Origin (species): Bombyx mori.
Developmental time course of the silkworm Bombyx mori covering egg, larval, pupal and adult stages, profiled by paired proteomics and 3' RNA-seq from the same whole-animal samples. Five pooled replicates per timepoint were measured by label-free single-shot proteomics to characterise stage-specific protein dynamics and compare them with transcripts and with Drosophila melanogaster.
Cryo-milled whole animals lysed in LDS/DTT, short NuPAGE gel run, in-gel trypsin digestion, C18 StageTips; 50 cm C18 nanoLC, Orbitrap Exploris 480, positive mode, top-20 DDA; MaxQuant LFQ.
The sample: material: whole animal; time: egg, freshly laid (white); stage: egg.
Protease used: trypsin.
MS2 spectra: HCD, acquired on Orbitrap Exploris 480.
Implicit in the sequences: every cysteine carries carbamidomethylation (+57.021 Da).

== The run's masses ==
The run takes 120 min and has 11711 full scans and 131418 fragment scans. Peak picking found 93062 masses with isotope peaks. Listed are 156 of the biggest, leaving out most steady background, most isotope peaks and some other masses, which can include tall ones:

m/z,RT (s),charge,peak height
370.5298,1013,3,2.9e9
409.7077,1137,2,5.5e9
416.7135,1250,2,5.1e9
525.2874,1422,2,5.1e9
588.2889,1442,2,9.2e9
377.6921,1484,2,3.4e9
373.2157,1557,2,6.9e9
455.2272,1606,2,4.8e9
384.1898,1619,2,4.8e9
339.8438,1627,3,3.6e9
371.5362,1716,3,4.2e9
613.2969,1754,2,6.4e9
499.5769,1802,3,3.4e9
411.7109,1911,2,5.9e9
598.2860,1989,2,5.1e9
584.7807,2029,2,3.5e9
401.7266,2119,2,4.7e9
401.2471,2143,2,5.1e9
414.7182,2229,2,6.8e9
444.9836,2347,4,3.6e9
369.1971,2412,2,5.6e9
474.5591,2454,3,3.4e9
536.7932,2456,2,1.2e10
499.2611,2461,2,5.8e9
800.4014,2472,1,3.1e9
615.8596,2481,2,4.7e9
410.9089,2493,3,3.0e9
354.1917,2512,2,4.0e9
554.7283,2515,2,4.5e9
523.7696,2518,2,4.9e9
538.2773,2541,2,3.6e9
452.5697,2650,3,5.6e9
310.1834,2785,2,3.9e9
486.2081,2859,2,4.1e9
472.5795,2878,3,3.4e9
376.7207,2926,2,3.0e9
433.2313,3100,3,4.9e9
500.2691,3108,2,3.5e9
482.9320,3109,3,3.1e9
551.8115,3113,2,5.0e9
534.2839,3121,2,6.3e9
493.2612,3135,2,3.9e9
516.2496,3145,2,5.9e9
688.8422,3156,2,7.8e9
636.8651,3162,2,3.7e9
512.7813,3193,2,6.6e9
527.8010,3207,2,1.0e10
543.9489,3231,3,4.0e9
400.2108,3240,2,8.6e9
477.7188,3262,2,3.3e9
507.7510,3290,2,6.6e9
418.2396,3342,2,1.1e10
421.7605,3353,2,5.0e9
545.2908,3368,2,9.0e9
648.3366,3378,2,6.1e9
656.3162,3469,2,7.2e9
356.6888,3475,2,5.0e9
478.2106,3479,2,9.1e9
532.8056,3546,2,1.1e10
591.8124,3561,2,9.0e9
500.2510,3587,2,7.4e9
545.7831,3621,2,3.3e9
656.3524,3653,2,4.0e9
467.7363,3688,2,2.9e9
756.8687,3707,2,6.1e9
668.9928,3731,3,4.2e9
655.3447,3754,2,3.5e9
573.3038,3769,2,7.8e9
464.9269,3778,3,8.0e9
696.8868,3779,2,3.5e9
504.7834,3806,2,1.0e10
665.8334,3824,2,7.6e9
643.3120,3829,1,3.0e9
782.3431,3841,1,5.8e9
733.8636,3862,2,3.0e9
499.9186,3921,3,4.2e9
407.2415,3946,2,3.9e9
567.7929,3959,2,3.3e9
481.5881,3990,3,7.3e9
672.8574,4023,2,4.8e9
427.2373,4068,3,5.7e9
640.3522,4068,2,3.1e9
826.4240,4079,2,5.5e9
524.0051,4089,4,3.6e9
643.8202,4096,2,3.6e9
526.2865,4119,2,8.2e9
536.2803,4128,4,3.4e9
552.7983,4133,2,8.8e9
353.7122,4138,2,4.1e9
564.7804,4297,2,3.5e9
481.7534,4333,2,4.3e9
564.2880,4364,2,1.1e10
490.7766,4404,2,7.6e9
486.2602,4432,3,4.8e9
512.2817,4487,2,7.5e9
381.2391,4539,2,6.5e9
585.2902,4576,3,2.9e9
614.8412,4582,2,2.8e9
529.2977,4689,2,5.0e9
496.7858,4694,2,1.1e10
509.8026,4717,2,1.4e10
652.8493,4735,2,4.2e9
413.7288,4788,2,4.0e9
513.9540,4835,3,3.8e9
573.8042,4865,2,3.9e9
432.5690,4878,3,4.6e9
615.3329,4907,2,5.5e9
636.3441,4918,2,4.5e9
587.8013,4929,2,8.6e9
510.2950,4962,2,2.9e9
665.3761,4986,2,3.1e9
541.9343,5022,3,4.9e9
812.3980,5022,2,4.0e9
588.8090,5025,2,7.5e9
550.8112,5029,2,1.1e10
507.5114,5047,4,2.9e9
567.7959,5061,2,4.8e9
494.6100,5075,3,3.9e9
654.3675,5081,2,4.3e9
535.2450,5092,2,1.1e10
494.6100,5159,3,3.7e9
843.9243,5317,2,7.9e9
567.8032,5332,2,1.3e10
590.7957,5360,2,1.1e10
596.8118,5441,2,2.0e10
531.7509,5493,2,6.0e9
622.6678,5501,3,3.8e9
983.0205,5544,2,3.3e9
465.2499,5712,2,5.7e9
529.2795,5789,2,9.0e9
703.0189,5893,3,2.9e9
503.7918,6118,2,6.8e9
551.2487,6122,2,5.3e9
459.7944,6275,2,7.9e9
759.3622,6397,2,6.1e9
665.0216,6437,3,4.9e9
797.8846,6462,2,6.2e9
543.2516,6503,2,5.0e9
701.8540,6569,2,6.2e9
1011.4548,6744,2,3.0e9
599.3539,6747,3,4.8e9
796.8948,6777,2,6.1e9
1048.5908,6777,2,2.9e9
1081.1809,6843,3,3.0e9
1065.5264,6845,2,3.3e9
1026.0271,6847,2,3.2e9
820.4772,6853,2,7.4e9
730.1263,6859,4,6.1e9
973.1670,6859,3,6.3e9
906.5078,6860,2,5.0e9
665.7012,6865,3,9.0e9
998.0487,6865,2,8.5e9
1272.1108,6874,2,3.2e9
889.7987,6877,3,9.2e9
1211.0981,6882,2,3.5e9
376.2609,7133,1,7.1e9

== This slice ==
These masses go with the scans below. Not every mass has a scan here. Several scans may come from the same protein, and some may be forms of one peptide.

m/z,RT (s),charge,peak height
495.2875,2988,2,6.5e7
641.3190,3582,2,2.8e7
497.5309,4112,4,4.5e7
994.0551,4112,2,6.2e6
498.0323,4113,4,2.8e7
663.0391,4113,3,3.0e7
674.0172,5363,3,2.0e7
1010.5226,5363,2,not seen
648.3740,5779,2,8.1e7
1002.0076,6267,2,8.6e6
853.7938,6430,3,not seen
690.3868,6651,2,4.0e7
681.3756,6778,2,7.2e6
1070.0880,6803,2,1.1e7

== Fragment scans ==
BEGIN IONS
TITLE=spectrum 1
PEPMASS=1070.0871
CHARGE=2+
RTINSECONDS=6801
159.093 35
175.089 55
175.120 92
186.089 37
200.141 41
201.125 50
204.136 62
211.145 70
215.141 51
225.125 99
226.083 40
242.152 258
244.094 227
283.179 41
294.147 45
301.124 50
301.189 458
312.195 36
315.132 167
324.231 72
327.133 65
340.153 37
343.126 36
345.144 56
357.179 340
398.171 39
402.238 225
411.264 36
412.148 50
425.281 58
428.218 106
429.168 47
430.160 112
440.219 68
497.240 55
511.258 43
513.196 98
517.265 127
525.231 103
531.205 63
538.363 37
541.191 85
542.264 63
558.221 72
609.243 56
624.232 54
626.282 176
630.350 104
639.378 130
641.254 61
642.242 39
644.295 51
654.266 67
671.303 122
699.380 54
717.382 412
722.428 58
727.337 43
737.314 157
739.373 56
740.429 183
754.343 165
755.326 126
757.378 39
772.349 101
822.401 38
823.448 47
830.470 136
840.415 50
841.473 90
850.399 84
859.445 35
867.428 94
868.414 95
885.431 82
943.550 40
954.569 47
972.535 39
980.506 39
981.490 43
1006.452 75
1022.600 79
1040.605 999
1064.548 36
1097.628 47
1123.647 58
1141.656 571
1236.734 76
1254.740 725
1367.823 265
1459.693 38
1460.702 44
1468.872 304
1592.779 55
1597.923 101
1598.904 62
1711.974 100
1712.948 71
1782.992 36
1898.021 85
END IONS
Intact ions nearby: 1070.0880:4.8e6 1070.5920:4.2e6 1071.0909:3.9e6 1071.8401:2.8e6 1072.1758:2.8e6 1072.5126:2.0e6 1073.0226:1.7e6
Ions assigned:
ion	m/z
internal-AN	186.089
internal-IS	201.125
y2	204.136
internal-PL	211.145
internal-TI	215.141
b2-NH3	225.125
b2	242.152
internal-QD	244.094
y3-H2O	283.179
y3	301.189
internal-LTP	312.195
internal-QDA	315.132
internal-PLI	324.231
internal-NET-H2O	327.133
b3-NH3	340.153
internal-NET	345.144
b3	357.179
y4	402.238
internal-PLIS	411.264
internal-ILTP	425.281
b4	428.218
internal-DANE	430.160
y5	517.265
b5-NH3	525.231
b5	542.264
y6	630.350
internal-PLISLD	639.378
b6	671.303
y7	717.382
b7-H2O	754.343
b7-NH3	755.326
b7	772.349
y8	830.470
b8-H2O	867.428
b8-NH3	868.414
b8	885.431
y9	943.550
b9-H2O	980.506
b9-NH3	981.490
y10-H2O	1022.600
y10	1040.605
y11-H2O	1123.647
y11	1141.656
y12-H2O	1236.734
y12	1254.740
y13	1367.823
y14	1468.872
y15	1597.923
y16	1711.974
y17	1782.992
y18	1898.021
Match: IQDANETILTPLISLDTPGK
Estimated probability: 0.99
Protein: Cytosolic juvenile hormone binding protein 36 kDa subunit (cJHBP, Q9U557)

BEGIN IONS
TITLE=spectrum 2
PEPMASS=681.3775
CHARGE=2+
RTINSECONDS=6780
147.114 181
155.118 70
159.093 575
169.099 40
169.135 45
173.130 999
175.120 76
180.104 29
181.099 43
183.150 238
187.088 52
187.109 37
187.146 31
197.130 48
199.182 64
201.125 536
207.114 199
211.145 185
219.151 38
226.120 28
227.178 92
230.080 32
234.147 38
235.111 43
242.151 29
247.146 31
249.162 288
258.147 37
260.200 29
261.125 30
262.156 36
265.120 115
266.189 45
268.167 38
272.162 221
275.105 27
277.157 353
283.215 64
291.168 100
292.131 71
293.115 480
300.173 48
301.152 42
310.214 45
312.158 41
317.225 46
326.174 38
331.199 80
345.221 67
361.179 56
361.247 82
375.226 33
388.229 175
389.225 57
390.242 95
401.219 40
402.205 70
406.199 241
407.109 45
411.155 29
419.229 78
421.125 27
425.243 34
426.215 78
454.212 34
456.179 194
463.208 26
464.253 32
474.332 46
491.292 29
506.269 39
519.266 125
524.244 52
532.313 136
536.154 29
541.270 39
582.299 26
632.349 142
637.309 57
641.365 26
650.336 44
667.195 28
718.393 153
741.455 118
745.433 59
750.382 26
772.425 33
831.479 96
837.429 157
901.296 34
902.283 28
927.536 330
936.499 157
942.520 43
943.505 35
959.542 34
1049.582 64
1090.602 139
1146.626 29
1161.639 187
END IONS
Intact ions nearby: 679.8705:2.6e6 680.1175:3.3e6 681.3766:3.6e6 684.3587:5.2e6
Ions assigned:
ion	m/z
y1	147.114
imm W	159.093
a2	173.130
b2	201.125
y2	260.200
b3	272.162
y3	361.247
internal-WN[-17.0265]GL	454.212
y4	474.332
y7	741.455
y8	927.536
y9	1090.602
y10	1161.639
Match: SIAYWN[-17.0265]GLLTLK
Estimated probability: 0.70
Protein: Cytosolic juvenile hormone binding protein 36 kDa subunit (cJHBP, Q9U557), if the peptide is right

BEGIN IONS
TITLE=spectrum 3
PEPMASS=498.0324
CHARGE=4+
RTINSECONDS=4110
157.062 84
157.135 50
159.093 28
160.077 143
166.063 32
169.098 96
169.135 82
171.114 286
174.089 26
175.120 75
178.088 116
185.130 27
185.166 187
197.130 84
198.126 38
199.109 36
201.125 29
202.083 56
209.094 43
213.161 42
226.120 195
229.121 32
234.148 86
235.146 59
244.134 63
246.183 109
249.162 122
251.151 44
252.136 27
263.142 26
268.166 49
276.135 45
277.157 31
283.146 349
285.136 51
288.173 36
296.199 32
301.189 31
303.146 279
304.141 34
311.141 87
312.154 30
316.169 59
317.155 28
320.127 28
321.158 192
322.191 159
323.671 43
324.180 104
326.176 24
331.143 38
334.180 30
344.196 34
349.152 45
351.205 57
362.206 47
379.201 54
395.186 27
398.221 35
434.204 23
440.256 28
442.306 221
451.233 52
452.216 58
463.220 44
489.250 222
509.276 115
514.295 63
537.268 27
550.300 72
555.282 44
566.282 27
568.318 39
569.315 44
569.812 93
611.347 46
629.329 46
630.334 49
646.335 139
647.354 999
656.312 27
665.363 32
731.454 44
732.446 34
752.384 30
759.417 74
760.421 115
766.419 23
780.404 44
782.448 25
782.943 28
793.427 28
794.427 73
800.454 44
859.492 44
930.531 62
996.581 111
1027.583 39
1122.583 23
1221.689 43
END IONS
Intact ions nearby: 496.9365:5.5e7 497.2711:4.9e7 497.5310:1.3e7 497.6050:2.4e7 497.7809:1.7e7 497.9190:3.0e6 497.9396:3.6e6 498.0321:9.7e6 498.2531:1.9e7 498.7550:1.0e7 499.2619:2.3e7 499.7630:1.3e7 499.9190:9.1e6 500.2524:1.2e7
Ions assigned:
ion	m/z
y2	246.183
a2	283.146
b2	311.141
y4	442.306
y11²⁺	611.347
b6	766.419
y14²⁺	782.448
y7	800.454
y9	996.581
y11	1221.689
Match: FYIVDKPQPVDKDPVVK isolated at M+2
Estimated probability: 0.80
Protein: Cytosolic juvenile hormone binding protein 36 kDa subunit (cJHBP, Q9U557), if the peptide is right

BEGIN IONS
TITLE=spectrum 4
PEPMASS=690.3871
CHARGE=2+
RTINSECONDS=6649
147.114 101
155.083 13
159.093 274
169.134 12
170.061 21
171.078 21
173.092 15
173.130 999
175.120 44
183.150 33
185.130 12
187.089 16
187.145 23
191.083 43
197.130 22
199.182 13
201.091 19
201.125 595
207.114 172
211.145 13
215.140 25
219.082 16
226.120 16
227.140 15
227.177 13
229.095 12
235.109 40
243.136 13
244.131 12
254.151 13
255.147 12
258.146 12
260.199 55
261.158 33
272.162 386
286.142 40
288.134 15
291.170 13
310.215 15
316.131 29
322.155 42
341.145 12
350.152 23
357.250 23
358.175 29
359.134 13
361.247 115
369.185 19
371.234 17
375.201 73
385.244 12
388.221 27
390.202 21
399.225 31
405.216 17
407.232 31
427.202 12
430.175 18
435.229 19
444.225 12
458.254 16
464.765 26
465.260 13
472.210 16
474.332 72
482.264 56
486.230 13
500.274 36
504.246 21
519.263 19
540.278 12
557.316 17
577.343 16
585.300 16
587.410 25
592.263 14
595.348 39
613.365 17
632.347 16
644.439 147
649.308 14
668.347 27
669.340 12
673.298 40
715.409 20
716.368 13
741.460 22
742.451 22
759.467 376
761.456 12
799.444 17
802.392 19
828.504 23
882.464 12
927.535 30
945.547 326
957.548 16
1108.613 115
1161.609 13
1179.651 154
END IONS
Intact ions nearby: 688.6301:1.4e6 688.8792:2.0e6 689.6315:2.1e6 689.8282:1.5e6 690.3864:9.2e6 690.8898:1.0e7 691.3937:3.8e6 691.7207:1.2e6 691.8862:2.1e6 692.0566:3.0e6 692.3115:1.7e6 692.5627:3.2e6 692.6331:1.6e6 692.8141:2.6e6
Ions assigned:
ion	m/z
y1	147.114
imm W	159.093
a2	173.130
internal-IA	185.130
internal-LT-CO	187.145
internal-LT-H2O	197.130
internal-LL-CO	199.182
b2	201.125
internal-AY-CO	207.114
internal-LT	215.140
internal-LL	227.177
internal-AY	235.109
b3-H2O	254.151
y2	260.199
b3	272.162
internal-N[+0.9840]GL	286.142
internal-YW-CO	322.155
internal-YW	350.152
y3	361.247
y7-H2O²⁺	371.234
internal-GLLT	385.244
internal-N[+0.9840]GLL	399.225
a4	407.232
b4	435.229
y8-NH3²⁺	464.765
y4	474.332
y6	644.439
y7-H2O	741.460
y7	759.467
y8-H2O	927.535
y8	945.547
y9	1108.613
y10	1179.651
Match: SIAYWN[+0.9840]GLLTLK
Estimated probability: 0.99
Protein: Cytosolic juvenile hormone binding protein 36 kDa subunit (cJHBP, Q9U557)

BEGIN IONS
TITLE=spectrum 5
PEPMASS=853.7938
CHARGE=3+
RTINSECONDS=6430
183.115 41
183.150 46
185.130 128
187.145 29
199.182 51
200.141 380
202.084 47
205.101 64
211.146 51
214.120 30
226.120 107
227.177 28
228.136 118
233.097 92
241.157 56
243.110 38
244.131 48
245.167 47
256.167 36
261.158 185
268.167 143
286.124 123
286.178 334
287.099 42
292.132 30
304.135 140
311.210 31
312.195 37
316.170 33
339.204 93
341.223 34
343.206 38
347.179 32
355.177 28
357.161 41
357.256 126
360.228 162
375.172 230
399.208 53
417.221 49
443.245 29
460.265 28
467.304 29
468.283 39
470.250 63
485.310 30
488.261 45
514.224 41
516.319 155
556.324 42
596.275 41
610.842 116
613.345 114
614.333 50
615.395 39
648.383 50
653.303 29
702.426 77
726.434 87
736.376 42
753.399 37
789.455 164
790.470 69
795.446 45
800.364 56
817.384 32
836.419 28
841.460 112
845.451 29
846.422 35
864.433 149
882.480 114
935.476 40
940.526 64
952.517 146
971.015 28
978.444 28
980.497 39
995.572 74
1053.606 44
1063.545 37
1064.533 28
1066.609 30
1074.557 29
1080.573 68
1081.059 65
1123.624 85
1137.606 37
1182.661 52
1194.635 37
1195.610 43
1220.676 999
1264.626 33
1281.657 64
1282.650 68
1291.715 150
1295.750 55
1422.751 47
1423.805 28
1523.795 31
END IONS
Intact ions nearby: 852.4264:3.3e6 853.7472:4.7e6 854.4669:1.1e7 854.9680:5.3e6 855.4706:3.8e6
Ions assigned:
ion	m/z
b3-H2O	268.167
b3	286.178
y5	556.324
y6	613.345
y12²⁺	648.383
y7	726.434
y8	841.460
y9	940.526
y10	1053.606
y20²⁺	1080.573
y11	1182.661
y12	1295.750
Match: TALLGYSDDQAKLELVDIGGPINR isolated at M+1
Estimated probability: 0.85
Protein: Cytosolic juvenile hormone binding protein 36 kDa subunit (cJHBP, Q9U557)

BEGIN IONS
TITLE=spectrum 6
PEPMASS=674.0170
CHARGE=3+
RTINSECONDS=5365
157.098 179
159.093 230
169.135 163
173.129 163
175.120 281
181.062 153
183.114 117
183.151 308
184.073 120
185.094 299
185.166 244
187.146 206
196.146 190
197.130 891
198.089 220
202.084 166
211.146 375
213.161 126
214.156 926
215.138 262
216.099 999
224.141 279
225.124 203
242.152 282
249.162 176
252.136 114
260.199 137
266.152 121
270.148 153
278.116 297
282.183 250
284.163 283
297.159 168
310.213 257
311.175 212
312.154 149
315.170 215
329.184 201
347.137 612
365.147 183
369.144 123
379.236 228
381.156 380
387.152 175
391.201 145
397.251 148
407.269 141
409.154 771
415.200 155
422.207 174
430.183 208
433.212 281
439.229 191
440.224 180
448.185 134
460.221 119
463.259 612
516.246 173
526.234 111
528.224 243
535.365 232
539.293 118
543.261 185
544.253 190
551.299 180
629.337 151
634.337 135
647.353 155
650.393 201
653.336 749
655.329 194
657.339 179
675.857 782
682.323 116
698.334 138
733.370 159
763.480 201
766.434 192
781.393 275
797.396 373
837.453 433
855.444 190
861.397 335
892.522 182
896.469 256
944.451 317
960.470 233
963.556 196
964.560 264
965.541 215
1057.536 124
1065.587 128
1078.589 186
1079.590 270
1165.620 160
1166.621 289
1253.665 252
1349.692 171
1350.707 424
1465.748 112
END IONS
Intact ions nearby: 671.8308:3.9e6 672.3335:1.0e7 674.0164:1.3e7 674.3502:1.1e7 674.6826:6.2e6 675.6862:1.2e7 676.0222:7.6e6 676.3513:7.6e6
Ions assigned:
ion	m/z
a2	214.156
b2-H2O	224.141
b2-NH3	225.124
b2	242.152
y2	260.199
internal-SQV-H2O	297.159
b3-H2O	311.175
b3-NH3	312.154
internal-SQV	315.170
b3	329.184
internal-DPSS	387.152
internal-DKF	391.201
y3	407.269
b4-H2O	439.229
y4	535.365
b5-NH3	539.293
y5	650.393
b6-H2O	653.336
y6	763.480
y7	892.522
y8	963.556
y9	1078.589
y10	1165.620
Match: QLSQVDPSSDAELDKFIK
Estimated probability: 0.99
Protein: Cytosolic juvenile hormone binding protein 36 kDa subunit (cJHBP, Q9U557)

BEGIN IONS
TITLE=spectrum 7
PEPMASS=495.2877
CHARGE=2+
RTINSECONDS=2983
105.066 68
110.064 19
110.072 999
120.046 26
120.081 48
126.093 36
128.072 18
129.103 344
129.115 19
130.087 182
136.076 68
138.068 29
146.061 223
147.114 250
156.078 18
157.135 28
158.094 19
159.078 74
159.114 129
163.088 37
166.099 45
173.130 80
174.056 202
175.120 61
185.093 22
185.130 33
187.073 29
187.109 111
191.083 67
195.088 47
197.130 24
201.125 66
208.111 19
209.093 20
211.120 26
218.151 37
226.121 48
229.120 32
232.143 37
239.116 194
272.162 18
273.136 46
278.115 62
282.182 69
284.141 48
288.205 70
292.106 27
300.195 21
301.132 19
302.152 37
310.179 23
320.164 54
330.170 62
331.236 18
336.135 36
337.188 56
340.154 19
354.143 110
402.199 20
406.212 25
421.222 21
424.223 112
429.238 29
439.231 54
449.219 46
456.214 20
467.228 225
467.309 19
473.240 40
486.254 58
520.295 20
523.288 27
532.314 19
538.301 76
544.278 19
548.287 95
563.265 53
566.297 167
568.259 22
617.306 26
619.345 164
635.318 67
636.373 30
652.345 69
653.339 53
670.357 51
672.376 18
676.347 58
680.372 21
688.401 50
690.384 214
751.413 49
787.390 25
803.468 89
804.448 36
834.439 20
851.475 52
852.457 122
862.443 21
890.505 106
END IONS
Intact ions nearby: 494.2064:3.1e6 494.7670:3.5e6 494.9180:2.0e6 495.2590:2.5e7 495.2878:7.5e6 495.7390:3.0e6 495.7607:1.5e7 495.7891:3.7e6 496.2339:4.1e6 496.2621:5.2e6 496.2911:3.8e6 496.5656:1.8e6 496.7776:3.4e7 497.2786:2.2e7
Ions assigned:
ion	m/z
y1-H2O	129.103
y1-NH3	130.087
y1	147.114
a2	159.114
b2	187.109
y2-NH3	201.125
y2	218.151
internal-SLA	272.162
b3-H2O	282.182
b3	300.195
y6²⁺	310.179
y3	331.236
internal-SSNL	402.199
y5	532.314
y6	619.345
y7-H2O	672.376
y7	690.384
y8	803.468
y9	890.505
Match: VSLASSNLAK
Estimated probability: 0.99
Protein: Cytosolic juvenile hormone binding protein 36 kDa subunit (cJHBP, Q9U557)

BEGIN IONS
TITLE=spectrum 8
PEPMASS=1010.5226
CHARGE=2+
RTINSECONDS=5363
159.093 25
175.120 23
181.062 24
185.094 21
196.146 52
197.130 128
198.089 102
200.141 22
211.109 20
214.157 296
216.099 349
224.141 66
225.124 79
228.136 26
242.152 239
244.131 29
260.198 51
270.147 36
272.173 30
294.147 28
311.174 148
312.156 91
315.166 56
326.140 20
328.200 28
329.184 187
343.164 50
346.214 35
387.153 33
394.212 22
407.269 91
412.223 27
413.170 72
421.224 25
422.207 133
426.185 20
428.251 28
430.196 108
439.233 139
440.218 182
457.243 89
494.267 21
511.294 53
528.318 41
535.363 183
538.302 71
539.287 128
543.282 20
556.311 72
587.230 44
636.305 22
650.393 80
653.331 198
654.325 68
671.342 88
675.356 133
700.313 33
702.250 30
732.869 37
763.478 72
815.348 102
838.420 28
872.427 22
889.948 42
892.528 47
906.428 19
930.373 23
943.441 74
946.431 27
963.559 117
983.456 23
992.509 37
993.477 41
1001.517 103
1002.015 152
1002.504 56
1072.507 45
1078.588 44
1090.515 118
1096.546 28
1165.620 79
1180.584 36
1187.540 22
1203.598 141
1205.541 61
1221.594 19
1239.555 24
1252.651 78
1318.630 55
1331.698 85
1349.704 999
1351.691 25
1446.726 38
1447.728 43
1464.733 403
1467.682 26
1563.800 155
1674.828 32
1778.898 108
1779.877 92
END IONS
The same neutral mass as scan 6, at another charge and at about the same time. Recurring here: that scan's y3, y4, y5, y6, y7, y8, y9 and y10.
Ions assigned:
ion	m/z
internal-PS	185.094
internal-SQ-H2O	198.089
internal-QV-CO	200.141
a2	214.157
internal-SQ	216.099
b2-H2O	224.141
b2-NH3	225.124
internal-QV	228.136
b2	242.152
internal-DK	244.131
y2	260.198
b3-H2O	311.174
b3-NH3	312.156
internal-SQV	315.166
b3	329.184
internal-QVD	343.164
internal-DPSS	387.153
y3	407.269
internal-LSQV	428.251
internal-SQVD	430.196
b4-H2O	439.233
b4-NH3	440.218
b4	457.243
a5	528.318
y4	535.363
b5-H2O	538.302
b5-NH3	539.287
b5	556.311
y5	650.393
b6-H2O	653.331
b6	671.342
y12²⁺	675.356
y13²⁺	732.869
y6	763.478
y16²⁺	889.948
y7	892.528
y8	963.559
prec-H2O²⁺	1001.517
prec-NH3²⁺	1002.015
y9	1078.588
y10	1165.620
b12-H2O	1239.555
y11	1252.651
y12-H2O	1331.698
y12	1349.704
y13-H2O	1446.726
y13-H2O 13C	1447.728
y13	1464.733
b14-H2O	1467.682
y14	1563.800
y15-NH3	1674.828
y16	1778.898
Match: QLSQVDPSSDAELDKFIK
Estimated probability: 0.99
Protein: Cytosolic juvenile hormone binding protein 36 kDa subunit (cJHBP, Q9U557)

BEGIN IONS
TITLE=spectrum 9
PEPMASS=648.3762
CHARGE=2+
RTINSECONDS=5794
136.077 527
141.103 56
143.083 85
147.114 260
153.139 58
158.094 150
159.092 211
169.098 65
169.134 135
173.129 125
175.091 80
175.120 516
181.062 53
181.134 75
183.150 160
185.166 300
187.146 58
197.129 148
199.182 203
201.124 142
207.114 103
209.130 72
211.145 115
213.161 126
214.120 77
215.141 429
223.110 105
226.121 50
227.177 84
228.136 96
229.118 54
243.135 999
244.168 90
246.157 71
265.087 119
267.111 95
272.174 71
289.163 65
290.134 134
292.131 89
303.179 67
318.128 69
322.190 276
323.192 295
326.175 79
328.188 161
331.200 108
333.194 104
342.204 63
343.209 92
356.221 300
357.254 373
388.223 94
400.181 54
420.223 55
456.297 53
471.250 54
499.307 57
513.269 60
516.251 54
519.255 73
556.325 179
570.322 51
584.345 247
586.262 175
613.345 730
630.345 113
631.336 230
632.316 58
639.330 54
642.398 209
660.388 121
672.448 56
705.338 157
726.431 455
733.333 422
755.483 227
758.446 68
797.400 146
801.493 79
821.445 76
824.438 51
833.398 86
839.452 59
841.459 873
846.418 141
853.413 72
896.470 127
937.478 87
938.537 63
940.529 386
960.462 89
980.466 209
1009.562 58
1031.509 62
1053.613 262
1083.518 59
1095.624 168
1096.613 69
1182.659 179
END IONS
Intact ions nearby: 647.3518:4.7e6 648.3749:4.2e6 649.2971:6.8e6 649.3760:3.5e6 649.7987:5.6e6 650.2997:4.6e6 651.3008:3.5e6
Ions assigned:
ion	m/z
y1-NH3	158.094
y1	175.120
a2	215.141
internal-IGG	228.136
b2	243.135
y2	289.163
internal-LVD	328.188
internal-ELV	342.204
b3	356.221
y4	499.307
y5	556.325
b5	570.322
y6	613.345
y7	726.431
y8-NH3	824.438
y8	841.459
y9	940.529
y10	1053.613
y11	1182.659
Match: LELVDIGGPINR
Estimated probability: 0.99
Protein: Cytosolic juvenile hormone binding protein 36 kDa subunit (cJHBP, Q9U557)
Likely also present: MWFQWSEQR/2 at m/z 649.30, with y2 303.179, b2 318.128, y4 519.255, y5 705.338, y6 833.398, y7 980.466

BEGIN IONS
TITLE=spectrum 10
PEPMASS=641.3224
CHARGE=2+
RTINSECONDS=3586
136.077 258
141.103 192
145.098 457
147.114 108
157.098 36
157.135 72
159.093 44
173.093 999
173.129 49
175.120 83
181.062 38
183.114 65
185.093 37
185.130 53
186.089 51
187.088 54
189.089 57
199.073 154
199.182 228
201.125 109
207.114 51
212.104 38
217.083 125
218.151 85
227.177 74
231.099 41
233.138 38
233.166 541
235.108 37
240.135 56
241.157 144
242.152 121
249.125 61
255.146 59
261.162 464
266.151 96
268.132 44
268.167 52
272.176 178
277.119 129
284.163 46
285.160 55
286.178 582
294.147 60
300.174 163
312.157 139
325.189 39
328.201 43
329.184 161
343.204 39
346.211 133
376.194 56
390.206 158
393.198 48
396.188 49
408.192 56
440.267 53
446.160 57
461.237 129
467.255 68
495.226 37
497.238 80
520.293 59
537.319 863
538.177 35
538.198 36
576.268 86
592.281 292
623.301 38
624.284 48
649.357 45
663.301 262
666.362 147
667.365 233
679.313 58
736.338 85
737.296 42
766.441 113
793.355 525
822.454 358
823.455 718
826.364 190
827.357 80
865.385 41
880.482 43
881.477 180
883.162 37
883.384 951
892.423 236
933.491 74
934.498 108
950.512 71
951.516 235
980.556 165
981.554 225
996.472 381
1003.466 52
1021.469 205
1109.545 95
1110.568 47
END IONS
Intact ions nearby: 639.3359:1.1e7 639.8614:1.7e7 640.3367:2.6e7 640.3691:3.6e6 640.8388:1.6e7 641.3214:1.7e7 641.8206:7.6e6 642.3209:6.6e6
Ions assigned:
ion	m/z
imm Y	136.077
a2	145.098
y1	147.114
b2	173.093
y2-NH3	201.125
y2	218.151
b3-H2O	268.167
b3	286.178
y3-H2O	328.201
y3-NH3	329.184
y3	346.211
y4	461.237
y5	576.268
y6	663.301
y7	826.364
y8	883.384
y9	996.472
y10	1109.545
Match: TALLGYSDDQAK
Estimated probability: 0.99
Protein: Cytosolic juvenile hormone binding protein 36 kDa subunit (cJHBP, Q9U557)
Likely also present: LFEVGGSPSCTK/2 at m/z 641.31, with b2 261.162, b3 390.206, y3 408.192, y4 495.226, y5 592.281, y6 679.313, y7 736.338, y8 793.355, y9 892.423, y10 1021.469

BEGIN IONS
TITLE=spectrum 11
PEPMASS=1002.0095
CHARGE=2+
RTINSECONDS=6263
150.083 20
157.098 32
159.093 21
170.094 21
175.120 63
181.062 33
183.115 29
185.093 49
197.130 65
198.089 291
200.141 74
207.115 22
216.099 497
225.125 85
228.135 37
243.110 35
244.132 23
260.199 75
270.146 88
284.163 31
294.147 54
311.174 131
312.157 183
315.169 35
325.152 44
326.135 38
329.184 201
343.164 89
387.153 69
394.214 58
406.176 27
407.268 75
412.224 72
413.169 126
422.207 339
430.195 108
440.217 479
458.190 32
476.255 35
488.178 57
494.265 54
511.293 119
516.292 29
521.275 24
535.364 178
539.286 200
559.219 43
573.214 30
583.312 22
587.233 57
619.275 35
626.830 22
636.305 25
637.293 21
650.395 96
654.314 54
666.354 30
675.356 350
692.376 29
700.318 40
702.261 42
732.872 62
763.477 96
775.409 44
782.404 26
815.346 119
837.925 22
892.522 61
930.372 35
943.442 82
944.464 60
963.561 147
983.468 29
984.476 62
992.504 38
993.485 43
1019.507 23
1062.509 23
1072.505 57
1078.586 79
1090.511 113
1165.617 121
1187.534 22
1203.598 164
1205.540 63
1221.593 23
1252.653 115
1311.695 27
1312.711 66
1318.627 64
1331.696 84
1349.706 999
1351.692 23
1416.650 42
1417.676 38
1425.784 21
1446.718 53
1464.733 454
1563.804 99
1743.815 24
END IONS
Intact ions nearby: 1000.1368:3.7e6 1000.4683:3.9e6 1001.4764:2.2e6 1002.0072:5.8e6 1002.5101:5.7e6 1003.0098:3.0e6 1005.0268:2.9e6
Against scan 6, this peptide measures about 17.02 Da lighter. Recurring here: scan 6's y3, y4, y5, y6, y7, y8, y9 and y10. Shifted by that mass: scan 6's b2 to 225.125, b3 to 312.157.
Ions assigned:
ion	m/z
internal-PS-CO	157.098
internal-PS	185.093
a2	197.130
internal-SQ-H2O	198.089
internal-QV-CO	200.141
b2-H2O	207.115
internal-SQ	216.099
b2	225.125
internal-QV	228.135
internal-DK	244.132
y2	260.199
a3	284.163
b3-H2O	294.147
internal-LSQ-H2O	311.174
b3	312.157
internal-SQV	315.169
internal-LSQ	329.184
internal-QVD	343.164
internal-DPSS	387.153
y3	407.268
a4	412.224
b4-H2O	422.207
internal-SQVD	430.195
b4	440.217
internal-PSSDA	458.190
a5	511.293
b5-H2O	521.275
y4	535.364
b5	539.286
y10²⁺	583.312
internal-PSSDAE	587.233
y11²⁺	626.830
b6-H2O	636.305
b6-NH3	637.293
y5	650.395
b6	654.314
y12-H2O²⁺	666.354
y12²⁺	675.356
y13²⁺	732.872
y6	763.477
y14²⁺	782.404
y15-NH3²⁺	837.925
y7	892.522
y8	963.561
y9	1078.586
y10	1165.617
y11	1252.653
y12-H2O	1331.696
y12	1349.706
y13-H2O	1446.718
y13	1464.733
y14	1563.804
b16	1743.815
Match: [-17.0265]-QLSQVDPSSDAELDKFIK
Estimated probability: 0.99
Protein: Cytosolic juvenile hormone binding protein 36 kDa subunit (cJHBP, Q9U557)

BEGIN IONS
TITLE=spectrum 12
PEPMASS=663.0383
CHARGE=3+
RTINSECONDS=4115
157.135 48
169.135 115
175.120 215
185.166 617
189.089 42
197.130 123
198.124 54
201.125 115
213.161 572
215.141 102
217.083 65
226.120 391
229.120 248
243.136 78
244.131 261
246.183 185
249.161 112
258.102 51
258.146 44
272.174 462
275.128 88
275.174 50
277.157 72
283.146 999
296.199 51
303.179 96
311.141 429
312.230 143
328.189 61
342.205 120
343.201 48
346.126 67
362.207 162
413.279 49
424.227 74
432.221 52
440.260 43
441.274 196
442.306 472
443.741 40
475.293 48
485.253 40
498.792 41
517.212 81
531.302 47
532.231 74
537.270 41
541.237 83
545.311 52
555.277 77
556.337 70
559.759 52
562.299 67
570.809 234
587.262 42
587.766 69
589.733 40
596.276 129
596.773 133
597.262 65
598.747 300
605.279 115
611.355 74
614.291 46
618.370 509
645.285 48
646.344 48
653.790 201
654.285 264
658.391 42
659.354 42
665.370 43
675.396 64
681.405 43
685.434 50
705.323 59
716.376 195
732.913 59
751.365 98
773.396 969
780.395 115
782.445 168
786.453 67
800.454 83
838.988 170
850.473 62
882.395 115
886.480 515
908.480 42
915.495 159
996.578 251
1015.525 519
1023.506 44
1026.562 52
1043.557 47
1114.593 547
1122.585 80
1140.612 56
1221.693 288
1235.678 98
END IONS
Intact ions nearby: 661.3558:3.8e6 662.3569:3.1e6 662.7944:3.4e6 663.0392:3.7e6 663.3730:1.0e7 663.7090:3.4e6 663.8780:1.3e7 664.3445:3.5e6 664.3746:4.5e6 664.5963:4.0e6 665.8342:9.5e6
Ions assigned:
ion	m/z
y2	246.183
a2	283.146
internal-PVV	296.199
b2	311.141
internal-IVD	328.189
internal-VDK	343.201
b3	424.227
y4	442.306
y9²⁺	498.792
internal-PQPVD	537.270
internal-PVDKD	555.277
y11²⁺	611.355
internal-PQPVDK	665.370
y12²⁺	675.396
y6	685.434
y13²⁺	732.913
b13²⁺	773.396
y14²⁺	782.445
y7	800.454
y15²⁺	838.988
y9	996.578
y11	1221.693
Match: FYIVDKPQPVDKDPVVK
Estimated probability: 0.99
Protein: Cytosolic juvenile hormone binding protein 36 kDa subunit (cJHBP, Q9U557)
Likely also present: VIVEIGGQVEQR/2 at m/z 663.88, with y1 175.120, b2 213.161, y2 303.179, b3 312.230, y3 432.221, b4 441.274, y5 659.354, y6 716.376, y8 886.480, y9 1015.525, y10 1114.593

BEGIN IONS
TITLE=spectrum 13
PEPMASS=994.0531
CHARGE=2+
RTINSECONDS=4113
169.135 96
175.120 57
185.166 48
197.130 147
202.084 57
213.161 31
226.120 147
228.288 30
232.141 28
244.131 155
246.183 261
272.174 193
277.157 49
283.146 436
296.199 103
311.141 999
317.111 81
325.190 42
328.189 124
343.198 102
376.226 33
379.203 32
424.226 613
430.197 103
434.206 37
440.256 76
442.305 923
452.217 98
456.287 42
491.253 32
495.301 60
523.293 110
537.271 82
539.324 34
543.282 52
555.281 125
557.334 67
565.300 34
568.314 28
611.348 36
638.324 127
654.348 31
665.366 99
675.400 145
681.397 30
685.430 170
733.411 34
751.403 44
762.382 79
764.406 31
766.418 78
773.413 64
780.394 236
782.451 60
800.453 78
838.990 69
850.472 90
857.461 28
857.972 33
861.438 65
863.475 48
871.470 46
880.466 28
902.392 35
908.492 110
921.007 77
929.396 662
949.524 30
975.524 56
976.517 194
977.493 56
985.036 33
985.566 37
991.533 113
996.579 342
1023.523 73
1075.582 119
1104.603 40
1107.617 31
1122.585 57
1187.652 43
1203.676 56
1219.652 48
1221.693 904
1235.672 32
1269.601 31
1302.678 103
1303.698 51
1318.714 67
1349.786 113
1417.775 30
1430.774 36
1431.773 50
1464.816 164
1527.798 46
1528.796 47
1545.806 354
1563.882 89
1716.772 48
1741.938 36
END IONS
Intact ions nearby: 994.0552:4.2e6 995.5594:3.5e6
The same neutral mass as scan 12, in a different charge state and at about the same time. Shared peaks include scan 12's y6, y7, y9, y11, y11²⁺, y12²⁺, y14²⁺ and y15²⁺.
Ions assigned:
ion	m/z
internal-PV-CO	169.135
internal-IV-CO	185.166
internal-PV	197.130
internal-IV	213.161
internal-PQ	226.120
internal-DK	244.131
y2	246.183
internal-YI	277.157
a2	283.146
internal-PVV	296.199
b2	311.141
internal-QPV	325.190
internal-IVD	328.189
internal-VDK	343.198
internal-YIV	376.226
b3	424.226
internal-VDKP	440.256
y4	442.305
internal-IVDK	456.287
internal-YIVD	491.253
a4	495.301
b4	523.293
internal-PQPVD	537.271
y5-H2O	539.324
internal-PVDKD	555.281
y5	557.334
y11²⁺	611.348
b5	638.324
internal-PQPVDK	665.366
y12²⁺	675.400
y6	685.430
b13-H2O²⁺	764.406
b6	766.418
b13²⁺	773.413
y14²⁺	782.451
y7	800.453
y15²⁺	838.990
b7	863.475
b15²⁺	871.470
b16²⁺	921.007
b8	991.533
y9	996.579
y10-NH3	1107.617
b10	1187.652
y11-H2O	1203.676
y11	1221.693
b11	1302.678
y12	1349.786
b12	1430.774
b12 13C	1431.773
y13	1464.816
b13-H2O	1527.798
b13-NH3	1528.796
b13	1545.806
y14	1563.882
b15	1741.938
Match: FYIVDKPQPVDKDPVVK
Estimated probability: 0.99
Protein: Cytosolic juvenile hormone binding protein 36 kDa subunit (cJHBP, Q9U557)

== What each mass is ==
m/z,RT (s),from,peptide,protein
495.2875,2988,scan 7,VSLASSNLAK,cJHBP
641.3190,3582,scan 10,TALLGYSDDQAK,cJHBP
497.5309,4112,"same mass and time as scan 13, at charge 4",FYIVDKPQPVDKDPVVK,cJHBP
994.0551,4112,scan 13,FYIVDKPQPVDKDPVVK,cJHBP
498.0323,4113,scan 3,FYIVDKPQPVDKDPVVK isolated at M+2 (uncertain),"cJHBP, if the peptide is right"
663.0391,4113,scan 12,FYIVDKPQPVDKDPVVK,cJHBP
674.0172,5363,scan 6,QLSQVDPSSDAELDKFIK,cJHBP
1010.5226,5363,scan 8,QLSQVDPSSDAELDKFIK,cJHBP
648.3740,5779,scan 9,LELVDIGGPINR,cJHBP
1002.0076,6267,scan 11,[-17.0265]-QLSQVDPSSDAELDKFIK,cJHBP
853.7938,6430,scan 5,TALLGYSDDQAKLELVDIGGPINR isolated at M+1,cJHBP
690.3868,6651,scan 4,SIAYWN[+0.9840]GLLTLK,cJHBP
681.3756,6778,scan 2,SIAYWN[-17.0265]GLLTLK (uncertain),"cJHBP, if the peptide is right"
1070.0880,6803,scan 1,IQDANETILTPLISLDTPGK,cJHBP

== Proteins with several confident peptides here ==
- Scans 1, 4, 5, 6, 7, 8, 9, 10, 11, 12 and 13: 8 peptides of Cytosolic juvenile hormone binding protein 36 kDa subunit (cJHBP, Q9U557). These scans cover residues 124-162, 170-193, 216-235 and 261-278 of its 284 residues. Scans 2 and 3 may belong here too.